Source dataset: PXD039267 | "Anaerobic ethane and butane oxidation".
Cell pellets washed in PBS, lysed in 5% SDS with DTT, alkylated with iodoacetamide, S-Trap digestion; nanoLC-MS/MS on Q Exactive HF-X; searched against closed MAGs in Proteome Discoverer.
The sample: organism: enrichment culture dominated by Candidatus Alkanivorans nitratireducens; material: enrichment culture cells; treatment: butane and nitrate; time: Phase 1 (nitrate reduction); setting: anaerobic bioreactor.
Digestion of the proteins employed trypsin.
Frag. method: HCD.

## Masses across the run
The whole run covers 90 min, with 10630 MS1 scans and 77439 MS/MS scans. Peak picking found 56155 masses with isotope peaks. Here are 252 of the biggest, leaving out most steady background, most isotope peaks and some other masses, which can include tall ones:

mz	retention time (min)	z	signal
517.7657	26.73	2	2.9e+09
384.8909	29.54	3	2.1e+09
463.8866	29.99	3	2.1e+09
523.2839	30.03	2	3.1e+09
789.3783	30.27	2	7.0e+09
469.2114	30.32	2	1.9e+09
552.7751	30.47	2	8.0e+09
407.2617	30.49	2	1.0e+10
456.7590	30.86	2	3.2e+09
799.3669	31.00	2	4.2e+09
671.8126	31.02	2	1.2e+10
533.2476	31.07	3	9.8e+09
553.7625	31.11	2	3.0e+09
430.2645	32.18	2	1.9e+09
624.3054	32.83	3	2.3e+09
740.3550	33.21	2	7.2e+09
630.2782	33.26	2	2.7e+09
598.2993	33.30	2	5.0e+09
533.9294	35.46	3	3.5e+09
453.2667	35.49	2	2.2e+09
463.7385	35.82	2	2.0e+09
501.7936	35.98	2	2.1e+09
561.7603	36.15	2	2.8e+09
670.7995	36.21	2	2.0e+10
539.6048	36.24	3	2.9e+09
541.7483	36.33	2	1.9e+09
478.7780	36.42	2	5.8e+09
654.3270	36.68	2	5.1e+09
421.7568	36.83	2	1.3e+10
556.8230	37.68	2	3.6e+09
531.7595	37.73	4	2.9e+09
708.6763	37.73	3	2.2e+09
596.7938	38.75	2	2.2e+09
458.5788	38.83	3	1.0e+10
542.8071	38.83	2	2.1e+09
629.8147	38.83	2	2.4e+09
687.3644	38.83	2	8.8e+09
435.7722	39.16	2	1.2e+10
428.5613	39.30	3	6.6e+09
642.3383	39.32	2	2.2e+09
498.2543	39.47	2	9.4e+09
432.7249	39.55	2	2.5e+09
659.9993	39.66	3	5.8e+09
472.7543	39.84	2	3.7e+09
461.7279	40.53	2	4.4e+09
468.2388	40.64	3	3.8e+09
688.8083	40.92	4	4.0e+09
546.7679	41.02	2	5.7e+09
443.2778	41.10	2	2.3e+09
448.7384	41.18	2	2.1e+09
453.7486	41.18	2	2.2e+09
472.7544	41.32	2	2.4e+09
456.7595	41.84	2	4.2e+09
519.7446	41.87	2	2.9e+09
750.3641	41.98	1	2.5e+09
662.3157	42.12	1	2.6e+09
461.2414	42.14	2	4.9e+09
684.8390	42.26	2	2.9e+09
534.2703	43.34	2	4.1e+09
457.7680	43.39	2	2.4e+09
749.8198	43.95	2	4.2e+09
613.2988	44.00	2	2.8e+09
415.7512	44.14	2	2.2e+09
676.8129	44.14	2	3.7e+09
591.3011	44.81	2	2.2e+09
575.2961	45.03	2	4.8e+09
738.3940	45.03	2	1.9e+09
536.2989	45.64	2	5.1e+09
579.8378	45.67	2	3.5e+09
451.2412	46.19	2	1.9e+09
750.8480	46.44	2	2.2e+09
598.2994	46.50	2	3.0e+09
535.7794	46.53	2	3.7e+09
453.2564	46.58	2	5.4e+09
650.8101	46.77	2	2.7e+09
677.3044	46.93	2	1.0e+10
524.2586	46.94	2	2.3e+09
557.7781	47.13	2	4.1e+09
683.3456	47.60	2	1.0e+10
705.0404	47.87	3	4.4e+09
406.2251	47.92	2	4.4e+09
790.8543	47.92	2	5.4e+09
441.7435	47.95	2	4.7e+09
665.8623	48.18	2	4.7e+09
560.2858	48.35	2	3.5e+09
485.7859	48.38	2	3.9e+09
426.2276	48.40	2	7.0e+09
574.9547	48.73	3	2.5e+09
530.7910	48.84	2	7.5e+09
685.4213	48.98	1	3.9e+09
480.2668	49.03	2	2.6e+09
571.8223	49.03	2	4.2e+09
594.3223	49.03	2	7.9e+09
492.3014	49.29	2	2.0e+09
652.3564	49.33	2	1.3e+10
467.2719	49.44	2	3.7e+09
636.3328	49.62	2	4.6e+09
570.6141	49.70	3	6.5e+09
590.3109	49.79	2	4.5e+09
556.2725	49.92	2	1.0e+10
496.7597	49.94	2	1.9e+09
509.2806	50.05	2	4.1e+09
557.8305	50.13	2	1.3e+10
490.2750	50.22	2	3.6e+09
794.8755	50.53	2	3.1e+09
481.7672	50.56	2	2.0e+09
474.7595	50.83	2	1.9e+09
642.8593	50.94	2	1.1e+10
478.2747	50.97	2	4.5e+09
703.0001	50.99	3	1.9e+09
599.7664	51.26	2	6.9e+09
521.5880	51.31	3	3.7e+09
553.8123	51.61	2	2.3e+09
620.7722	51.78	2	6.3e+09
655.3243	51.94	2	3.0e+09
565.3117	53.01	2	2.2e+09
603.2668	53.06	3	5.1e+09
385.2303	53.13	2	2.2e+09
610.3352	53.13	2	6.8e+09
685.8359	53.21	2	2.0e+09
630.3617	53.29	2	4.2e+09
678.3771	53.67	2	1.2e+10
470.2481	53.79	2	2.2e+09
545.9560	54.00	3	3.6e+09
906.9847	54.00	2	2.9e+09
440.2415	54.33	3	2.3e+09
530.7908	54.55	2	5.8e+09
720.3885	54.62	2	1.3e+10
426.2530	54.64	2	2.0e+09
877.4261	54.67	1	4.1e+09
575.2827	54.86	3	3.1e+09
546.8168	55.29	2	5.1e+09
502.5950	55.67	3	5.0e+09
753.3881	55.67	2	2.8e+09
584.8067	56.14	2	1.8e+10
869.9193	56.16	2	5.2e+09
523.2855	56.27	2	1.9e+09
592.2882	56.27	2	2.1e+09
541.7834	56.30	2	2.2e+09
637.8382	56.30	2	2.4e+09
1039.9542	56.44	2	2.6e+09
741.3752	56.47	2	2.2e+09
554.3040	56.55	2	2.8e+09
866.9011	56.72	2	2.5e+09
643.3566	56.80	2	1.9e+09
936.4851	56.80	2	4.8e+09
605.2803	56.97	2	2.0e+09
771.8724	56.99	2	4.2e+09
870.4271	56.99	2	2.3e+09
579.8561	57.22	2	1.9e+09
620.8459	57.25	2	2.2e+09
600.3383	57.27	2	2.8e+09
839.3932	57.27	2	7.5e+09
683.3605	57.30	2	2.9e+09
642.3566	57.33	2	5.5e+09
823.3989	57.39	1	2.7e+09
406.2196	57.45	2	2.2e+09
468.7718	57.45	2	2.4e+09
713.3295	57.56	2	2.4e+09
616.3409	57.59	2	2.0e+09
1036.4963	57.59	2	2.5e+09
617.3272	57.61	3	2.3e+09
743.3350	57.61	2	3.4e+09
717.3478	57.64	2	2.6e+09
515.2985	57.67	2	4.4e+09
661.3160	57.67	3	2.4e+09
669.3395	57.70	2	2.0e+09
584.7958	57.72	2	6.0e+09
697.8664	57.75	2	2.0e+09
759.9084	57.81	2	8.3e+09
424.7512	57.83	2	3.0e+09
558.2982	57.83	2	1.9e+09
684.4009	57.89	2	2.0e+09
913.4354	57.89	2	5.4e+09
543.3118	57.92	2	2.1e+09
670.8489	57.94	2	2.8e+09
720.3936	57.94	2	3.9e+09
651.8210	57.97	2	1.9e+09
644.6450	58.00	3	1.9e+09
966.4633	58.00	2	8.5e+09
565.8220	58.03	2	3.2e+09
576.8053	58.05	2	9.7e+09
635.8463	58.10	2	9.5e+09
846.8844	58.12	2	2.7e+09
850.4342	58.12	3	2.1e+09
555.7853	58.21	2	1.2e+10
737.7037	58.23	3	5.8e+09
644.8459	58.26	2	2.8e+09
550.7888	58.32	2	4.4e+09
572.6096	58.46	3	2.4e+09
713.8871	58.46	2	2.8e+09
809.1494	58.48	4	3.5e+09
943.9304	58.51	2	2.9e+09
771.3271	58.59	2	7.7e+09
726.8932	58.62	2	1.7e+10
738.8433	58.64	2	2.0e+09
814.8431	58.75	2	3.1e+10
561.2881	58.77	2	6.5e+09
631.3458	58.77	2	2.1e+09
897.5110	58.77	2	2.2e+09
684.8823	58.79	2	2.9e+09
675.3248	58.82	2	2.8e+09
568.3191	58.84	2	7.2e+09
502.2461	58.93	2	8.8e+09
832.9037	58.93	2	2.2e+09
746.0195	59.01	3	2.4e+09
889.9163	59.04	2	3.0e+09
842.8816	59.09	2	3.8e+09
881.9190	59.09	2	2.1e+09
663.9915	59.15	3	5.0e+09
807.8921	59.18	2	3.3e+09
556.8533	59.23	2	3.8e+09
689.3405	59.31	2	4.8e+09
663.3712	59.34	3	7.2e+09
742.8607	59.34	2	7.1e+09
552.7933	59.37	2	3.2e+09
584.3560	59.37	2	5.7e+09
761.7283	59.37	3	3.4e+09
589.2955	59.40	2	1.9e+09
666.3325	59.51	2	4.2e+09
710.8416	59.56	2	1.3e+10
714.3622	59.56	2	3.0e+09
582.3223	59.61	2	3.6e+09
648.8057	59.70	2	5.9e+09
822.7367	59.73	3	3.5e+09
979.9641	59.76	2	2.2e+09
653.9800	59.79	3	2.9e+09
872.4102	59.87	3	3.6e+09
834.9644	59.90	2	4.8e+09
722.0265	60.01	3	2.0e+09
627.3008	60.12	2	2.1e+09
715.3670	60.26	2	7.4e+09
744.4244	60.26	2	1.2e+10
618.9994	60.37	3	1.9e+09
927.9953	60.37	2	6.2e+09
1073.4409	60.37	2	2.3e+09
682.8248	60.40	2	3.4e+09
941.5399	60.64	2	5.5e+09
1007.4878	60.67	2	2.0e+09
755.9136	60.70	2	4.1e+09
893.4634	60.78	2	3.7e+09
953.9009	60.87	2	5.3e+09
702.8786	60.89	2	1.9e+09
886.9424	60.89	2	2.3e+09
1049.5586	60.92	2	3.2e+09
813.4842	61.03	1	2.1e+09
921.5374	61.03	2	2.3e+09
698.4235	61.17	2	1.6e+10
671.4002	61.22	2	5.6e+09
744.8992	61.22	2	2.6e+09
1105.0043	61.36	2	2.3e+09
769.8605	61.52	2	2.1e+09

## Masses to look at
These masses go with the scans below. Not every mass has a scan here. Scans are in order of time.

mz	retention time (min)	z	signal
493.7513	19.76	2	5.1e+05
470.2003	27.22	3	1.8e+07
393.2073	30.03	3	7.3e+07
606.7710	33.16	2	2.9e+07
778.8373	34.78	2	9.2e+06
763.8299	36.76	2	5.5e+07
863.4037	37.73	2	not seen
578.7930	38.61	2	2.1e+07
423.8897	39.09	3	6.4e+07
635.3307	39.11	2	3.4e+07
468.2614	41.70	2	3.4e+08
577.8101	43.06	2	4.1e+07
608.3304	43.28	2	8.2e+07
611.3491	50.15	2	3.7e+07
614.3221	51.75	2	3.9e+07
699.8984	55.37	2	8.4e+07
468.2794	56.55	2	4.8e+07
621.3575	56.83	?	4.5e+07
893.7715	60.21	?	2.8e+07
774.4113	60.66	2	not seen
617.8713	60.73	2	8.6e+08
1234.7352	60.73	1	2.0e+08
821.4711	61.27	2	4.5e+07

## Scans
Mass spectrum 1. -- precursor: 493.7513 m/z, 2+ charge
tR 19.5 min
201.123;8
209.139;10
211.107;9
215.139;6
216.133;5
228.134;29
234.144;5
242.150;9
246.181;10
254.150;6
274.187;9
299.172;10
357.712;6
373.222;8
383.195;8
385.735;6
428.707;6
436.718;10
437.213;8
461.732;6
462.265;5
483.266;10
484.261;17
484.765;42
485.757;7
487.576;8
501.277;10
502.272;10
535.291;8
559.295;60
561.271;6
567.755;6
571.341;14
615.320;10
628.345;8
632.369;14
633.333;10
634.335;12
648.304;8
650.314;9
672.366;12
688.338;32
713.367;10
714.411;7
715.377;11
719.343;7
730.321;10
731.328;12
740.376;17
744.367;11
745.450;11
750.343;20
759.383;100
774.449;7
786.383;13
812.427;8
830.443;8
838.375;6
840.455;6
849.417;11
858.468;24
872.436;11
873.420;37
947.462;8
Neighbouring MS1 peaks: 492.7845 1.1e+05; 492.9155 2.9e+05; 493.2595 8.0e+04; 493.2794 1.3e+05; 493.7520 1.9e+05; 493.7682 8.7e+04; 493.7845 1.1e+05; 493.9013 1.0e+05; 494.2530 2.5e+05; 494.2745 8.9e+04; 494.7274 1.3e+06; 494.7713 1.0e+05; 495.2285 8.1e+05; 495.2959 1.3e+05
Interpretation: INAEGGVNGR (98%)
Interpreted peaks:
211.107  b(2)-NH3
228.134  b(2)
299.172  b(3)
437.213  y(9)++
502.272  y(5)
559.295  y(6)
688.338  y(7)
873.420  y(9)

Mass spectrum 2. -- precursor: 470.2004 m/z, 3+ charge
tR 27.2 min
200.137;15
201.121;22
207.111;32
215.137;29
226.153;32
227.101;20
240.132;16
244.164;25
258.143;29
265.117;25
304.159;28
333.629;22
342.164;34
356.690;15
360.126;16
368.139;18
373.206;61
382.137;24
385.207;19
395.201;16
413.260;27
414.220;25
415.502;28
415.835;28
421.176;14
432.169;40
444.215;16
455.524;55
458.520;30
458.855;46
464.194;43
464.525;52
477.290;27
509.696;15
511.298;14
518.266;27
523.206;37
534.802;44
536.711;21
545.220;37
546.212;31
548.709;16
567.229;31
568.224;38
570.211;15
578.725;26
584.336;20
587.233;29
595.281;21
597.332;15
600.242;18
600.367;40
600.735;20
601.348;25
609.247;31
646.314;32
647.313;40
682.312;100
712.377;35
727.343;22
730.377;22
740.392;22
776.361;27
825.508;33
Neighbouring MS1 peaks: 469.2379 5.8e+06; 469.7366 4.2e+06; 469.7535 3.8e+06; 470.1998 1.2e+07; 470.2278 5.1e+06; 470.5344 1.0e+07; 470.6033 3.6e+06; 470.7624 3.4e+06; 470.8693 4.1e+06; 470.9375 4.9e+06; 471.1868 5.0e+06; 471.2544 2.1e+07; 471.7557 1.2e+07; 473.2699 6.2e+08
Interpretation: unidentified

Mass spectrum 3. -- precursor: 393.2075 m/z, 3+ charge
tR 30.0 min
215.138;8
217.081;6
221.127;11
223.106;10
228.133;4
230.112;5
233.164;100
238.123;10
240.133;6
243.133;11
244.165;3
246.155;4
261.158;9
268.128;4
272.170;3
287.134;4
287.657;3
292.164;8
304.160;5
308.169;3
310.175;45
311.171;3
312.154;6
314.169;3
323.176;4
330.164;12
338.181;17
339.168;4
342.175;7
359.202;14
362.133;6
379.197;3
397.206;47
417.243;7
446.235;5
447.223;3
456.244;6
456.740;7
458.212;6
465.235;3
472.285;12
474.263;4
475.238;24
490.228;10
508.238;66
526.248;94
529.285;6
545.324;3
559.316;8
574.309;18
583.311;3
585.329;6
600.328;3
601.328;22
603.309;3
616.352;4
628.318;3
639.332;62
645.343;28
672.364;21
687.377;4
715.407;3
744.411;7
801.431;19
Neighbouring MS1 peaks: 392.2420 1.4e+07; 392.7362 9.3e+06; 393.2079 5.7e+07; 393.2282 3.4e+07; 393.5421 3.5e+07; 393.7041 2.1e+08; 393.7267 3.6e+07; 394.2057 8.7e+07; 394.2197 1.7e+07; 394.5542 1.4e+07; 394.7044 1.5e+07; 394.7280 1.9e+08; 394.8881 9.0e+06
Interpretation: unassigned

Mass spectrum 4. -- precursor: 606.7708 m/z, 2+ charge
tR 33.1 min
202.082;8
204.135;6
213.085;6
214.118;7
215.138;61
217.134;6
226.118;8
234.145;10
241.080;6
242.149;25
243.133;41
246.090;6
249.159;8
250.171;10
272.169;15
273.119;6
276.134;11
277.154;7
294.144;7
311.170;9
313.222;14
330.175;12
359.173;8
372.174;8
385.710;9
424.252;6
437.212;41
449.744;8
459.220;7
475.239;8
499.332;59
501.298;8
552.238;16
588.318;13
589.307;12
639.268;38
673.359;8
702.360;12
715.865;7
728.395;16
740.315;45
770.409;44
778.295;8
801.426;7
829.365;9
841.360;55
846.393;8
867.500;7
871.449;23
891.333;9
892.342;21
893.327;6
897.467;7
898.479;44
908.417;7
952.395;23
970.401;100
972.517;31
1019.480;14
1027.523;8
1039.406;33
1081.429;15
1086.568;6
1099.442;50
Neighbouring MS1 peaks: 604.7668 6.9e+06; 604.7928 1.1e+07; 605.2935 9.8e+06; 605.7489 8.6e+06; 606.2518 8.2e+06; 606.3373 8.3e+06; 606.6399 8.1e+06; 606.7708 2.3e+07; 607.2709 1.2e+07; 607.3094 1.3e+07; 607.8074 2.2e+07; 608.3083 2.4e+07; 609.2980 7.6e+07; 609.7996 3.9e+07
Interpretation: IEETTSDFDR (99%)
Interpreted peaks:
215.138  a(2)
243.133  b(2)
273.119  y(2)-NH3
372.174  b(3)
437.212  y(3)
552.238  y(4)
639.268  y(5)
740.315  y(6)
841.360  y(7)
952.395  y(8)-H2O
970.401  y(8)
1081.429  y(9)-H2O
1099.442  y(9)

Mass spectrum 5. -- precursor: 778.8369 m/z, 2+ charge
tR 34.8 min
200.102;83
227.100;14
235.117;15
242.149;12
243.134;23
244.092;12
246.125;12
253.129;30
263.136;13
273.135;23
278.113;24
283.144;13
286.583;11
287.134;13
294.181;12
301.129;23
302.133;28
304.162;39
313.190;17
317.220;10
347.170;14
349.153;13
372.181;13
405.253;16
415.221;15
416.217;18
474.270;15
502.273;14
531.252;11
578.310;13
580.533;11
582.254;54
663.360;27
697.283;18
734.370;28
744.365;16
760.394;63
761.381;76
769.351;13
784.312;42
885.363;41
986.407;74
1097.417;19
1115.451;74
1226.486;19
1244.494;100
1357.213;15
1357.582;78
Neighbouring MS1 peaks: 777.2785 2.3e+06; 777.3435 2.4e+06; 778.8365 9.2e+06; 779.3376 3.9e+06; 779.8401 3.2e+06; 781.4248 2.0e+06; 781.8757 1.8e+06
Interpretation: AQIEETTSDYDRE (99%)
Interpreted peaks:
200.102  b(2)
242.149  internal QI
243.134  internal IE
287.134  y(2)-NH3
304.162  y(2)
313.190  b(3)
582.254  y(4)
697.283  y(5)
784.312  y(6)
885.363  y(7)
986.407  y(8)
1115.451  y(9)
1226.486  y(10)-H2O
1244.494  y(10)
1357.582  y(11)

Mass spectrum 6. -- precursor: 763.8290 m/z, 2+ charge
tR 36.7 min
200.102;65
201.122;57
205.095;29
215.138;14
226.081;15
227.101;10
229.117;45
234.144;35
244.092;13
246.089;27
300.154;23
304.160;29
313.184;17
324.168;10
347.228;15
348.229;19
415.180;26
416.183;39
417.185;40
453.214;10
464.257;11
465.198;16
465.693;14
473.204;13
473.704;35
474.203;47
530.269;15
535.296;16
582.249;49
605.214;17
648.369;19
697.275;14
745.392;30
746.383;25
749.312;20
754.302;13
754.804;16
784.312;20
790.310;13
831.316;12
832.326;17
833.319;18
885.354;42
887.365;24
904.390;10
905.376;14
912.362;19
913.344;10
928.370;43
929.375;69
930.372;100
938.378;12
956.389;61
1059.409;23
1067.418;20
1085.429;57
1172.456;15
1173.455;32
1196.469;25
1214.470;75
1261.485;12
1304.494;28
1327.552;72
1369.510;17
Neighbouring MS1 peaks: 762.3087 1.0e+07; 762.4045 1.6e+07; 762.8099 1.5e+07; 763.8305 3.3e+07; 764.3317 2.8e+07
Interpretation: AQIEEATSDYDRE (99%)
Interpreted peaks:
200.102  b(2)
304.160  y(2)
313.184  b(3)
582.249  y(4)
697.275  y(5)
784.312  y(6)
885.354  y(7)
938.378  y(8)-H2O
956.389  y(8)
1067.418  y(9)-H2O
1085.429  y(9)
1196.469  y(10)-H2O
1214.470  y(10)
1327.552  y(11)

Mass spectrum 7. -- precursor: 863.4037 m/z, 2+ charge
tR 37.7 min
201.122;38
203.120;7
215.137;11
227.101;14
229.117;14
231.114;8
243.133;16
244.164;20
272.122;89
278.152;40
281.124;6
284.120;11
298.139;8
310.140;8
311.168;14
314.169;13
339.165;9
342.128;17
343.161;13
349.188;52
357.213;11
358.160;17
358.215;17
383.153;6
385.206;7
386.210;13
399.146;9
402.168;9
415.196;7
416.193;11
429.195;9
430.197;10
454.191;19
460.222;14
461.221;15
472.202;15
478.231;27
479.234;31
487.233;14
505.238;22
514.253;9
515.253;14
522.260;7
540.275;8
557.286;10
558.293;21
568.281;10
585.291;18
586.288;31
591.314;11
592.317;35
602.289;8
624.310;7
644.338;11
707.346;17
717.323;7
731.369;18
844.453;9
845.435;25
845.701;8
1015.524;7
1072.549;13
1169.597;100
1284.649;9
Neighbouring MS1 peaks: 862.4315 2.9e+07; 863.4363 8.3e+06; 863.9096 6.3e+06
Interpretation: TGGPEDPGGNLSGGNIQR (90%)
Interpreted peaks:
644.338  y(6)
707.346  y(14)++
731.369  y(7)
844.453  y(8)
1015.524  y(10)
1072.549  y(11)
1169.597  y(12)
1284.649  y(13)

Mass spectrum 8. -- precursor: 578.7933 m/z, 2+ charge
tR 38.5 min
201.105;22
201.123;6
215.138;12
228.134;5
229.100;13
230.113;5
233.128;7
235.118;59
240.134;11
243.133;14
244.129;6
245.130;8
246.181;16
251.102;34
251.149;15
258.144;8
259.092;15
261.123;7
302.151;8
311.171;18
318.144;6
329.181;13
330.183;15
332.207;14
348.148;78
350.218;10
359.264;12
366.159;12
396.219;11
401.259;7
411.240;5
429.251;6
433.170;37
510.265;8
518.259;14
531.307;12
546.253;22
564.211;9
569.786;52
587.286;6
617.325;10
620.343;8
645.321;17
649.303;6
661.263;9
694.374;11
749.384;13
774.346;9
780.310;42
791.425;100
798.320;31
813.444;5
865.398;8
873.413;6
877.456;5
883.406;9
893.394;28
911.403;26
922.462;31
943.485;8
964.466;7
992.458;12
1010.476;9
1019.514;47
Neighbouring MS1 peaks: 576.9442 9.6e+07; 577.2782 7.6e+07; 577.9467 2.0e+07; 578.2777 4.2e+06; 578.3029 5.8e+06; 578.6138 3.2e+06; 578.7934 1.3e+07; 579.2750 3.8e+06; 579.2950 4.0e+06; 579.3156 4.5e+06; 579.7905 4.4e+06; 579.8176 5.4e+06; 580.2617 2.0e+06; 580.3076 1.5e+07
Interpretation: HPMPYGDLVK (99%)
Interpreted peaks:
201.105  internal PM-CO
229.100  internal PM
233.128  internal PY-CO
235.118  b(2)
246.181  y(2)
261.123  internal PY
318.144  internal PYG
348.148  b(3)-H2O
359.264  y(3)
366.159  b(3)
396.219  y(7)++
433.170  internal PYGD
510.265  y(9)++
531.307  y(5)
546.253  internal PYGDL
569.786  p-H2O++
645.321  internal PYGDLV
661.263  internal PMPYGD
694.374  y(6)
780.310  b(7)-H2O
791.425  y(7)
798.320  b(7)
883.406  a(8)
893.394  b(8)-H2O
911.403  b(8)
922.462  y(8)
992.458  b(9)-H2O
1010.476  b(9)
1019.514  y(9)

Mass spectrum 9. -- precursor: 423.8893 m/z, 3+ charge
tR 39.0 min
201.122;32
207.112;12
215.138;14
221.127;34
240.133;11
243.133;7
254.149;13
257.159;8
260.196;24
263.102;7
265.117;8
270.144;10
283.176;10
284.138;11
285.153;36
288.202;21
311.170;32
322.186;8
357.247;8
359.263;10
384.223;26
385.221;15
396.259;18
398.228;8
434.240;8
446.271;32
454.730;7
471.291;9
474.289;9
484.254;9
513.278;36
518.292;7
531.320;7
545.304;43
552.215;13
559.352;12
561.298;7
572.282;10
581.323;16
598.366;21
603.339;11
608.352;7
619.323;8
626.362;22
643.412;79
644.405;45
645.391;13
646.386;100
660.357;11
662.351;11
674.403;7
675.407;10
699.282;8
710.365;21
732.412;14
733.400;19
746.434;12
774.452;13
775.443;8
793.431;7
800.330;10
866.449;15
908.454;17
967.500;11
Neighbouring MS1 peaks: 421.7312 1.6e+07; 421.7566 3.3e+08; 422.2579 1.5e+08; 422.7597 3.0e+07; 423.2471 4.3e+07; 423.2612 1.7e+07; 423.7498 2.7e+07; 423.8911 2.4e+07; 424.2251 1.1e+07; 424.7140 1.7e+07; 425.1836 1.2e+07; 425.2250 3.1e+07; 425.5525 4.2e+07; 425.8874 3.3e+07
Interpretation: ITFDANHNPIK (90%)
Interpreted peaks:
215.138  b(2)
260.196  y(2)
357.247  y(3)
454.730  y(8)++
471.291  y(4)
608.352  y(5)
793.431  y(7)
908.454  y(8)

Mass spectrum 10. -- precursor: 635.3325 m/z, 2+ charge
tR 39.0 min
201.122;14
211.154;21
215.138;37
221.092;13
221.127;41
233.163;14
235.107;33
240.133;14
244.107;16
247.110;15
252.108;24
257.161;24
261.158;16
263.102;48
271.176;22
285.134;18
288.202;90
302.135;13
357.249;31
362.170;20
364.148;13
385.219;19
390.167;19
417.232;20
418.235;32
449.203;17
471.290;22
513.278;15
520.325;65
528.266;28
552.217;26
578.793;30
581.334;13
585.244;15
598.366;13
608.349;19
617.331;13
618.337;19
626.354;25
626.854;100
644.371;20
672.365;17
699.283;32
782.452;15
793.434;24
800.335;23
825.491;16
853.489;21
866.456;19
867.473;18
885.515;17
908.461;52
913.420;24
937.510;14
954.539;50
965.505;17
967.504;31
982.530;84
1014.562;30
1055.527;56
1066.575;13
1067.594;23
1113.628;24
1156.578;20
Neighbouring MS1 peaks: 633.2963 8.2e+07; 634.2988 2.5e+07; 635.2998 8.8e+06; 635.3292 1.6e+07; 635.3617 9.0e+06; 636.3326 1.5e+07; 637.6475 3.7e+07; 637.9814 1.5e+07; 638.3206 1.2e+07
The same neutral mass as scan 9, at another charge and at about the same time. The peaks in common include that scan's b(2), y(3), y(4), y(5), y(7) and y(8).
Interpretation: ITFDANHNPIK (99%)
Interpreted peaks:
215.138  b(2)
357.249  y(3)
364.148  internal TFD
471.290  y(4)
528.266  y(9)++
578.793  y(10)++
608.349  y(5)
793.434  y(7)
908.461  y(8)
913.420  b(8)
1055.527  y(9)
1156.578  y(10)

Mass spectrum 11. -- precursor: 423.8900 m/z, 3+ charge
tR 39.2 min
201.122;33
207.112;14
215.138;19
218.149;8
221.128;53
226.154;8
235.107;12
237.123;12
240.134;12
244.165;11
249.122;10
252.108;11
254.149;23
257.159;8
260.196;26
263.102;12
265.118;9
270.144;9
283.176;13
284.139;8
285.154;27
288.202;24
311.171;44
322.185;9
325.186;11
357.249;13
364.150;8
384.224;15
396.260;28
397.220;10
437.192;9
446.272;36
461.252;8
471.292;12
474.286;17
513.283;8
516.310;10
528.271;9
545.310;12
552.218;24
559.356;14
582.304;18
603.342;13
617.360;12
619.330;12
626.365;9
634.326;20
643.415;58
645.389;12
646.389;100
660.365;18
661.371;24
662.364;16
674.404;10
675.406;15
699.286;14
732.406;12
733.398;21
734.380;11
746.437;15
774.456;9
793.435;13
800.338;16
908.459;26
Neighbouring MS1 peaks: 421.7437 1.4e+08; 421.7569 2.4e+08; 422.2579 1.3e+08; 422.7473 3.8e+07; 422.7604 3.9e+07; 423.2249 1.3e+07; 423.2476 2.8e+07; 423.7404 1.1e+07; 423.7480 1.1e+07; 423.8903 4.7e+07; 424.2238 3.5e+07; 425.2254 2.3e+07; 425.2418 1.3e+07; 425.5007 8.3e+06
The same precursor as scan 9 and at about the same time. Shared peaks include that scan's b(2), y(2), y(3), y(4), y(7) and y(8).
Interpretation: ITFDANHNPIK (85%)
Interpreted peaks:
215.138  b(2)
260.196  y(2)
357.249  y(3)
397.220  y(7)++
471.292  y(4)
528.271  y(9)++
793.435  y(7)
908.459  y(8)

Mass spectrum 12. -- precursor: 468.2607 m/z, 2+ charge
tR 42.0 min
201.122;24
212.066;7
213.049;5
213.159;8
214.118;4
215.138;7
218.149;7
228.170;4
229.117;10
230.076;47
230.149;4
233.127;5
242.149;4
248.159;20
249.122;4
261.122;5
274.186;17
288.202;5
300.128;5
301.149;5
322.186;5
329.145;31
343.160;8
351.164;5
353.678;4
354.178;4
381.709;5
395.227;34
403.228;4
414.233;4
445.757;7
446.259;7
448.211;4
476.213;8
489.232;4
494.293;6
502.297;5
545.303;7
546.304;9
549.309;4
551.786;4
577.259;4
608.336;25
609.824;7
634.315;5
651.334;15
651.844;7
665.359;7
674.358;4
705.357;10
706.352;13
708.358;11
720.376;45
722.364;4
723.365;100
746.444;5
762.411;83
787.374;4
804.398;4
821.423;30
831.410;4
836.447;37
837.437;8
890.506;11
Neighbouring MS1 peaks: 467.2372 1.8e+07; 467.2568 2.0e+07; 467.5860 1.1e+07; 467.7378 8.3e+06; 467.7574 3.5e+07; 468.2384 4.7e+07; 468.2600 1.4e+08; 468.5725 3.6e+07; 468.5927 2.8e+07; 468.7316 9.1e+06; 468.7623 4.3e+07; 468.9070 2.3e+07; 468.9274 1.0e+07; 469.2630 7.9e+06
Interpretation: no peptide assigned

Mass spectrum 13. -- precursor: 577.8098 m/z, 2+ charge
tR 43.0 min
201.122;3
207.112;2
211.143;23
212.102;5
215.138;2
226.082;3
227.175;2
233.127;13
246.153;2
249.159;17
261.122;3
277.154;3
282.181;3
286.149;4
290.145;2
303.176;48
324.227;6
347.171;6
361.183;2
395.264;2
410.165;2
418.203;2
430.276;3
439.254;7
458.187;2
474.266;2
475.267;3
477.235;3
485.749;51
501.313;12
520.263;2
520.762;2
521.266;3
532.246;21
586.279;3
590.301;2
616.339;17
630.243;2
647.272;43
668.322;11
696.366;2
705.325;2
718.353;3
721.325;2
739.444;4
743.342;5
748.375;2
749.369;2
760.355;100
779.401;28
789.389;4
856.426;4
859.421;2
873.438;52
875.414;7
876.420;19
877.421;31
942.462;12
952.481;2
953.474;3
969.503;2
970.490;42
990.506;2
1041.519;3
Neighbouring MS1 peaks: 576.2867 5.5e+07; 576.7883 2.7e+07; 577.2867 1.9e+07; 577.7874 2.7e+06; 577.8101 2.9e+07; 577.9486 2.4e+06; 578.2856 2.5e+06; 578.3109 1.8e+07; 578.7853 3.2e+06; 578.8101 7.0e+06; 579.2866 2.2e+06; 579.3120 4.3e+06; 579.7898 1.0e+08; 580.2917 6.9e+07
Interpretation: LAPLLDNDQR (99%)
Interpreted peaks:
211.143  internal PL
227.175  internal LL
282.181  b(3)
286.149  y(2)-NH3
303.176  y(2)
324.227  internal PLL
395.264  b(4)
418.203  y(3)
439.254  internal PLLD
458.187  internal LDND
477.235  y(8)-NH3++
485.749  y(8)++
521.266  y(9)++
532.246  y(4)
630.243  y(5)-NH3
647.272  y(5)
668.322  internal PLLDND
760.355  y(6)
873.438  y(7)
952.481  y(8)-H2O
970.490  y(8)
1041.519  y(9)

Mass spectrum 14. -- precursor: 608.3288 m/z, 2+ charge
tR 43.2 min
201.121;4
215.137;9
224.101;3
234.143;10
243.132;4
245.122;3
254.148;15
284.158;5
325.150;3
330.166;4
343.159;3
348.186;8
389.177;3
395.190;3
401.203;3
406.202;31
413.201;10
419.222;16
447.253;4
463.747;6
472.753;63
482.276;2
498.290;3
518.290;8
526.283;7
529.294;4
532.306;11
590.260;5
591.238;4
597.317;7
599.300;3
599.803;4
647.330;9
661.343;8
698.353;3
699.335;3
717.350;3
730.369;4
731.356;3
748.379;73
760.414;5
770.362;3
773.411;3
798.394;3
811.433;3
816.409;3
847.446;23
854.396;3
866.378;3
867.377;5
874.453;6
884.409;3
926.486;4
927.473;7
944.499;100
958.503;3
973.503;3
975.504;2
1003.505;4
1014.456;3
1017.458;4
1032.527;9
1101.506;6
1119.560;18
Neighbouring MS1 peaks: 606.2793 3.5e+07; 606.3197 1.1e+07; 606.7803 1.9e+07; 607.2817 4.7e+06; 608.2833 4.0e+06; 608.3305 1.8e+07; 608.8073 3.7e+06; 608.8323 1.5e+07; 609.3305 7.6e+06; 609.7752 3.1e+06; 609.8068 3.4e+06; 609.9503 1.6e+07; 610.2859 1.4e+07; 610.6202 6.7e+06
Interpretation: ASIPVSEIANSK (99%)
Interpreted peaks:
201.121  internal SI
215.137  internal EI-CO
234.143  y(2)
243.132  internal EI
254.148  b(3)-H2O
284.158  internal PVS
330.166  internal SEI
348.186  y(3)
401.203  internal SEIA
413.201  internal PVSE
419.222  y(4)
463.747  y(9)-H2O++
472.753  y(9)++
526.283  internal PVSEI
529.294  y(10)++
532.306  y(5)
597.317  internal PVSEIA
661.343  y(6)
730.369  y(7)-H2O
731.356  y(7)-NH3
748.379  y(7)
847.446  y(8)
926.486  y(9)-H2O
927.473  y(9)-NH3
944.499  y(9)

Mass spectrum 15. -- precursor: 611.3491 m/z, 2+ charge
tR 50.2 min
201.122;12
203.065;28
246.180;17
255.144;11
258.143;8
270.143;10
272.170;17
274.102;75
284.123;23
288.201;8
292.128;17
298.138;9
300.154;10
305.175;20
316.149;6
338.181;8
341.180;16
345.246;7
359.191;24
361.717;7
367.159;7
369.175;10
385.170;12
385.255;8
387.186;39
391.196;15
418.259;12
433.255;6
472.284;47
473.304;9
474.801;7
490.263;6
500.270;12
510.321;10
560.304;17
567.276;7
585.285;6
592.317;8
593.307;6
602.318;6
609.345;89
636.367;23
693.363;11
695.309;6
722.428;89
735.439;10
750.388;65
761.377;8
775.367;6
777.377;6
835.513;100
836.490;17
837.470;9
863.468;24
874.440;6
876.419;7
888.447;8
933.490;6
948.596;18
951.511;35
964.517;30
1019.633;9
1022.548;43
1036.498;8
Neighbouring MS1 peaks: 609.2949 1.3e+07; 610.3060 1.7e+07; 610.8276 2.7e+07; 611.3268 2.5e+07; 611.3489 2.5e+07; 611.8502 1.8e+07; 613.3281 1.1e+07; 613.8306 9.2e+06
Interpretation: SDAILLHSLPR (99%)
Interpreted peaks:
201.122  internal SL
203.065  b(2)
255.144  y(2)-NH3
272.170  y(2)
274.102  b(3)
300.154  internal DAI
305.175  y(5)++
338.181  internal LHS
359.191  a(4)
361.717  y(6)++
369.175  b(4)-H2O
385.255  y(3)
387.186  b(4)
418.259  y(7)++
472.284  y(4)
474.801  y(8)++
500.270  b(5)
510.321  y(9)++
592.317  y(5)-NH3
609.345  y(5)
722.428  y(6)
835.513  y(7)
948.596  y(8)
1019.633  y(9)

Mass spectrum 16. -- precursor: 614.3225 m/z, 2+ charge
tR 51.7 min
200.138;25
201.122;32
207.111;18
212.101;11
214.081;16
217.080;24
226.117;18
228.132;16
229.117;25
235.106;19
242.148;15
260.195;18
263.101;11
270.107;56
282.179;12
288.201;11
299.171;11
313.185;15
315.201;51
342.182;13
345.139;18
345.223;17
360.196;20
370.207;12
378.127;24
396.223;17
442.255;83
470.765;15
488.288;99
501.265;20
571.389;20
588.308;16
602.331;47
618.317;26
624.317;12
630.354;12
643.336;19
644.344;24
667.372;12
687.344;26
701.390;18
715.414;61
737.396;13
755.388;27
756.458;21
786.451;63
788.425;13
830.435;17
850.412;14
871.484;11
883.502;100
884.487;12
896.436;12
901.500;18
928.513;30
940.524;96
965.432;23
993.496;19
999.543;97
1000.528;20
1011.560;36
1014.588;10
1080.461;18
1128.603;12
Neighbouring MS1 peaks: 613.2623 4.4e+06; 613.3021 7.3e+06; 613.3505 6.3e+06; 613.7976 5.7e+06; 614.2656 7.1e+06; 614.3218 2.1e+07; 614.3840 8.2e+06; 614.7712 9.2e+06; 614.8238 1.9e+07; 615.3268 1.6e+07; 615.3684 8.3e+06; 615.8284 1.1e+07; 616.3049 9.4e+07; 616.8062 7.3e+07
Interpretation: DTAGPALNPMIK (99%)
Interpreted peaks:
200.138  internal LN-CO
212.101  internal NP
217.080  b(2)
226.117  internal AGP
228.132  internal LN
260.195  y(2)
270.107  b(3)-H2O
282.179  internal PAL
299.171  internal ALN
342.182  internal PMI
345.139  b(4)
396.223  internal PALN
442.255  y(8)++
470.765  y(9)++
488.288  y(4)
602.331  y(5)
624.317  internal PALNPM
715.414  y(6)
786.451  y(7)
883.502  y(8)
940.524  y(9)
1011.560  y(10)

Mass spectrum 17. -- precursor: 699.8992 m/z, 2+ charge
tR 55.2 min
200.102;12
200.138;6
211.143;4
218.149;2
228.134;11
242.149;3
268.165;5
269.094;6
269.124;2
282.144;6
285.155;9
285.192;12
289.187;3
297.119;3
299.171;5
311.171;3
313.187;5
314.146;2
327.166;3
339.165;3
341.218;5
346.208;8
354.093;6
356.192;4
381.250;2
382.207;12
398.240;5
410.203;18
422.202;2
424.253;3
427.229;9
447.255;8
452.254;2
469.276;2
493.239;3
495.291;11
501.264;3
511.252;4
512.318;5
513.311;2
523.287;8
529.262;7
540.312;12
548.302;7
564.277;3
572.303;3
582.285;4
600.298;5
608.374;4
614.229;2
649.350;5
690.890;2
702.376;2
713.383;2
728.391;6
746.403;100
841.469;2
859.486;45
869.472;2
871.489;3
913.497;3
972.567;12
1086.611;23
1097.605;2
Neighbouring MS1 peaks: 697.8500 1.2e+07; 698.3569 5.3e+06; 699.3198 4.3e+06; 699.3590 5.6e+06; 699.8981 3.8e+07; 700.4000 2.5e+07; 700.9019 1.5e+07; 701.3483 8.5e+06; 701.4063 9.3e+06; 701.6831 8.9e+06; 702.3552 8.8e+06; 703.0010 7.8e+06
Interpretation: AAGLNIIPTTTGAAK (99%)
Interpreted peaks:
200.102  b(3)
200.138  y(2)-H2O
211.143  internal IP
218.149  y(2)
228.134  internal LN
242.149  internal AGL
285.155  internal GLN
285.192  a(4)
289.187  y(3)
313.187  b(4)
341.218  internal LNI
346.208  y(4)
356.192  internal AGLN
398.240  internal GLNI
410.203  b(5)-NH3
427.229  b(5)
447.255  y(5)
512.318  a(6)
523.287  b(6)-NH3
529.262  internal PTTTGA
540.312  b(6)
548.302  y(6)
649.350  y(7)
690.890  p-H2O++
728.391  y(8)-H2O
746.403  y(8)
841.469  y(9)-H2O
859.486  y(9)
972.567  y(10)
1086.611  y(11)

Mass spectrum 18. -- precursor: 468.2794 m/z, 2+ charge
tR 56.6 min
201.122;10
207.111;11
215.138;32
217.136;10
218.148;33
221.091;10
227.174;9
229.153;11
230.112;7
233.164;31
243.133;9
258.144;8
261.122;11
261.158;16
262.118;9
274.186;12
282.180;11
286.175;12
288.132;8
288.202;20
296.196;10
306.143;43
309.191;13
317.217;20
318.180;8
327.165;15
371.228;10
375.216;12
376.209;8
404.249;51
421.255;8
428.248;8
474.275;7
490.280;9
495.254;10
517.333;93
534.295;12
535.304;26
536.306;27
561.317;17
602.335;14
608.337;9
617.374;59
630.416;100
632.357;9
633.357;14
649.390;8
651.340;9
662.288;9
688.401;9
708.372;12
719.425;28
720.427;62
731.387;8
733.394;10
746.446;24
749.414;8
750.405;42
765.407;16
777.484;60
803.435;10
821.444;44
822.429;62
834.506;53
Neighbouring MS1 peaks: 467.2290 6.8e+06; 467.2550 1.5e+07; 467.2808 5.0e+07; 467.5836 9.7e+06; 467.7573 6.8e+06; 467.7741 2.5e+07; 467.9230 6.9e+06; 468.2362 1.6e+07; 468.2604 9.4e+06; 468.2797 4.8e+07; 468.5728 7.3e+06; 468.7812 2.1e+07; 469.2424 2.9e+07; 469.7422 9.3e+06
Interpretation: TGFLLSVAK (99%)
Interpreted peaks:
201.122  y(2)-NH3
218.148  y(2)
258.144  internal SVA
288.132  b(3)-H2O
306.143  b(3)
317.217  y(3)
318.180  internal GFL
371.228  internal LSVA
404.249  y(4)
517.333  y(5)
630.416  y(6)
777.484  y(7)
834.506  y(8)

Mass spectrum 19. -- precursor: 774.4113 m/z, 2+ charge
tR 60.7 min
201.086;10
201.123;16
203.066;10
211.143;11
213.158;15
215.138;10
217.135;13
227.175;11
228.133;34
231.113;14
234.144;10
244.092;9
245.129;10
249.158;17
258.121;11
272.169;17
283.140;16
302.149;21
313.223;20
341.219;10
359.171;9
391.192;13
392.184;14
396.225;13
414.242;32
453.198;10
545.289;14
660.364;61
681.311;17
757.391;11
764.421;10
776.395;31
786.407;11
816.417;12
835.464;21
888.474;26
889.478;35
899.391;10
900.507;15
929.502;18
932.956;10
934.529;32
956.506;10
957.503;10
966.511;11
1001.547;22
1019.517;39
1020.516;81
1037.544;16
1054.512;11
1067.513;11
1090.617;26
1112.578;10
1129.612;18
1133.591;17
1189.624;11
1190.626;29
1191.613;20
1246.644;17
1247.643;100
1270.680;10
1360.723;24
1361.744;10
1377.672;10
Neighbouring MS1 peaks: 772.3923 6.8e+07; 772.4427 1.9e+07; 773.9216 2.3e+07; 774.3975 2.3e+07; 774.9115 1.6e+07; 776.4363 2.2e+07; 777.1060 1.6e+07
Interpretation: SVIGGIMLDGVLSER via the M+2 peak (90%)
Interpreted peaks:
391.192  y(3)
396.225  b(5)-H2O
660.364  y(6)
757.391  y(7)-H2O
764.421  p-H2O++
888.474  y(8)
889.478  y(8) M+1
1019.517  y(9)
1020.516  y(9) M+1
1189.624  y(11)
1190.626  y(11) M+1
1246.644  y(12)
1247.643  y(12) M+1

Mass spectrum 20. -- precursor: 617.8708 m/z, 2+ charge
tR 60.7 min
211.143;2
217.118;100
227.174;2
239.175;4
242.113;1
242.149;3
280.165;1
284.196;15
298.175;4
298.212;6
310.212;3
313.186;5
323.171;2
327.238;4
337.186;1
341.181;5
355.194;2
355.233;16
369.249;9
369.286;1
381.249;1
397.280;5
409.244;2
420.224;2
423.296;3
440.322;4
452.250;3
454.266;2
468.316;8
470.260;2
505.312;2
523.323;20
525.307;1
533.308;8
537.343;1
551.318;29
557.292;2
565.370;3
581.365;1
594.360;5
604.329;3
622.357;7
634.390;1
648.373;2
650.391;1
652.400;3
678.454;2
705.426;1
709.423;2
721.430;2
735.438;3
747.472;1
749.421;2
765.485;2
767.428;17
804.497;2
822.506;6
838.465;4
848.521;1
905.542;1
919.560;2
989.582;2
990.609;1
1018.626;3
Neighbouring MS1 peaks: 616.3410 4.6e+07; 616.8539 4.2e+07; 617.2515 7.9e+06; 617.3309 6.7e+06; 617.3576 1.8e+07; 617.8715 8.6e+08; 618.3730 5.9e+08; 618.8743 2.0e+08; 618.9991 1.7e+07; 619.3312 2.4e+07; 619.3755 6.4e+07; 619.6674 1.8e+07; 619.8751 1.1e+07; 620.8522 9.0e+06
Interpretation: VAILAPLSGPVPT (99%)
Interpreted peaks:
211.143  internal PL
217.118  y(2)
227.174  internal IL
242.113  internal SGP
284.196  b(3)
298.175  y(3)-H2O
298.212  internal AIL
341.181  internal SGPV
355.194  internal PLSG
369.249  internal AILA
369.286  a(4)
397.280  b(4)
440.322  a(5)
452.250  y(5)-H2O
468.316  b(5)
470.260  y(5)
551.318  internal PLSGPV
557.292  y(6)
565.370  b(6)
678.454  b(7)
747.472  b(8)-H2O
749.421  y(8)-H2O
765.485  b(8)
767.428  y(8)
804.497  b(9)-H2O
822.506  b(9)
838.465  y(9)
919.560  b(10)
1018.626  b(11)

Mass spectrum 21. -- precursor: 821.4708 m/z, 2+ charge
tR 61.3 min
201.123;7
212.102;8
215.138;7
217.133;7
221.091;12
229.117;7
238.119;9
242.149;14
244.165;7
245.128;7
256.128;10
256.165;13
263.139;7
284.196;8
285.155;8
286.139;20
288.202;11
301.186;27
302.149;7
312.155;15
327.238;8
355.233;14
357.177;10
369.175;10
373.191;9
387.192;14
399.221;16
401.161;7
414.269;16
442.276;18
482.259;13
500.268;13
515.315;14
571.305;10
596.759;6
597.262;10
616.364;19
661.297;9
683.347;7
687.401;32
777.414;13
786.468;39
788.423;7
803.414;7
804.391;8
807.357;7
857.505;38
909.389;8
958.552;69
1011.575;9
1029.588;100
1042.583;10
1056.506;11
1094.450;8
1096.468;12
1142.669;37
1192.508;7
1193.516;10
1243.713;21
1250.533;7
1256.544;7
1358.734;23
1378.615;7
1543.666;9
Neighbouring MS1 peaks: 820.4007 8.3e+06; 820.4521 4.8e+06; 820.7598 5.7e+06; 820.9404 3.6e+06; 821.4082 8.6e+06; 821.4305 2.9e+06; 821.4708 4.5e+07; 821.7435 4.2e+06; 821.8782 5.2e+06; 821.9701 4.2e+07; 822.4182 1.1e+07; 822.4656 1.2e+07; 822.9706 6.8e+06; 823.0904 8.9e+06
Interpretation: N[Deamidated]GIDIVATAVATTLGPK (85%); alternatively NGIDIVATAVATTLGPK via the M+1 peak (5%)
Interpreted peaks (best match):
201.123  internal ID-CO
215.138  internal TL
229.117  internal ID
242.149  internal AVA
244.165  y(2)
284.196  internal IVA
286.139  b(3)
301.186  y(3)
399.221  internal GIDI
401.161  b(4)
414.269  y(4)
515.315  y(5)
616.364  y(6)
687.401  y(7)
786.468  y(8)
857.505  y(9)
958.552  y(10)
1011.575  y(11)-H2O
1029.588  y(11)

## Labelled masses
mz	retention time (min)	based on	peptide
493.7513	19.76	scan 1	INAEGGVNGR
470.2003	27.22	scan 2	unlabelled
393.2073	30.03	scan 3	unlabelled
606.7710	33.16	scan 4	IEETTSDFDR
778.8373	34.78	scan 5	AQIEETTSDYDRE
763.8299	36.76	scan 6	AQIEEATSDYDRE
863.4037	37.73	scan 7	TGGPEDPGGNLSGGNIQR
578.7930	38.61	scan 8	HPMPYGDLVK
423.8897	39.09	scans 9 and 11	ITFDANHNPIK
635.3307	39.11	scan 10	ITFDANHNPIK
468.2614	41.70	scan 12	unlabelled
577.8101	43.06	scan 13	LAPLLDNDQR
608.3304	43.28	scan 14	ASIPVSEIANSK
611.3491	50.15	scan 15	SDAILLHSLPR
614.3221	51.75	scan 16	DTAGPALNPMIK
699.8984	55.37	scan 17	AAGLNIIPTTTGAAK
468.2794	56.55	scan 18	TGFLLSVAK
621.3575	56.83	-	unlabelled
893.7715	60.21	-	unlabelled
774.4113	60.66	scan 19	SVIGGIMLDGVLSER via the M+2 peak
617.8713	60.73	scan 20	VAILAPLSGPVPT
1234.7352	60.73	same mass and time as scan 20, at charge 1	VAILAPLSGPVPT
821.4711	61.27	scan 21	N[Deamidated]GIDIVATAVATTLGPK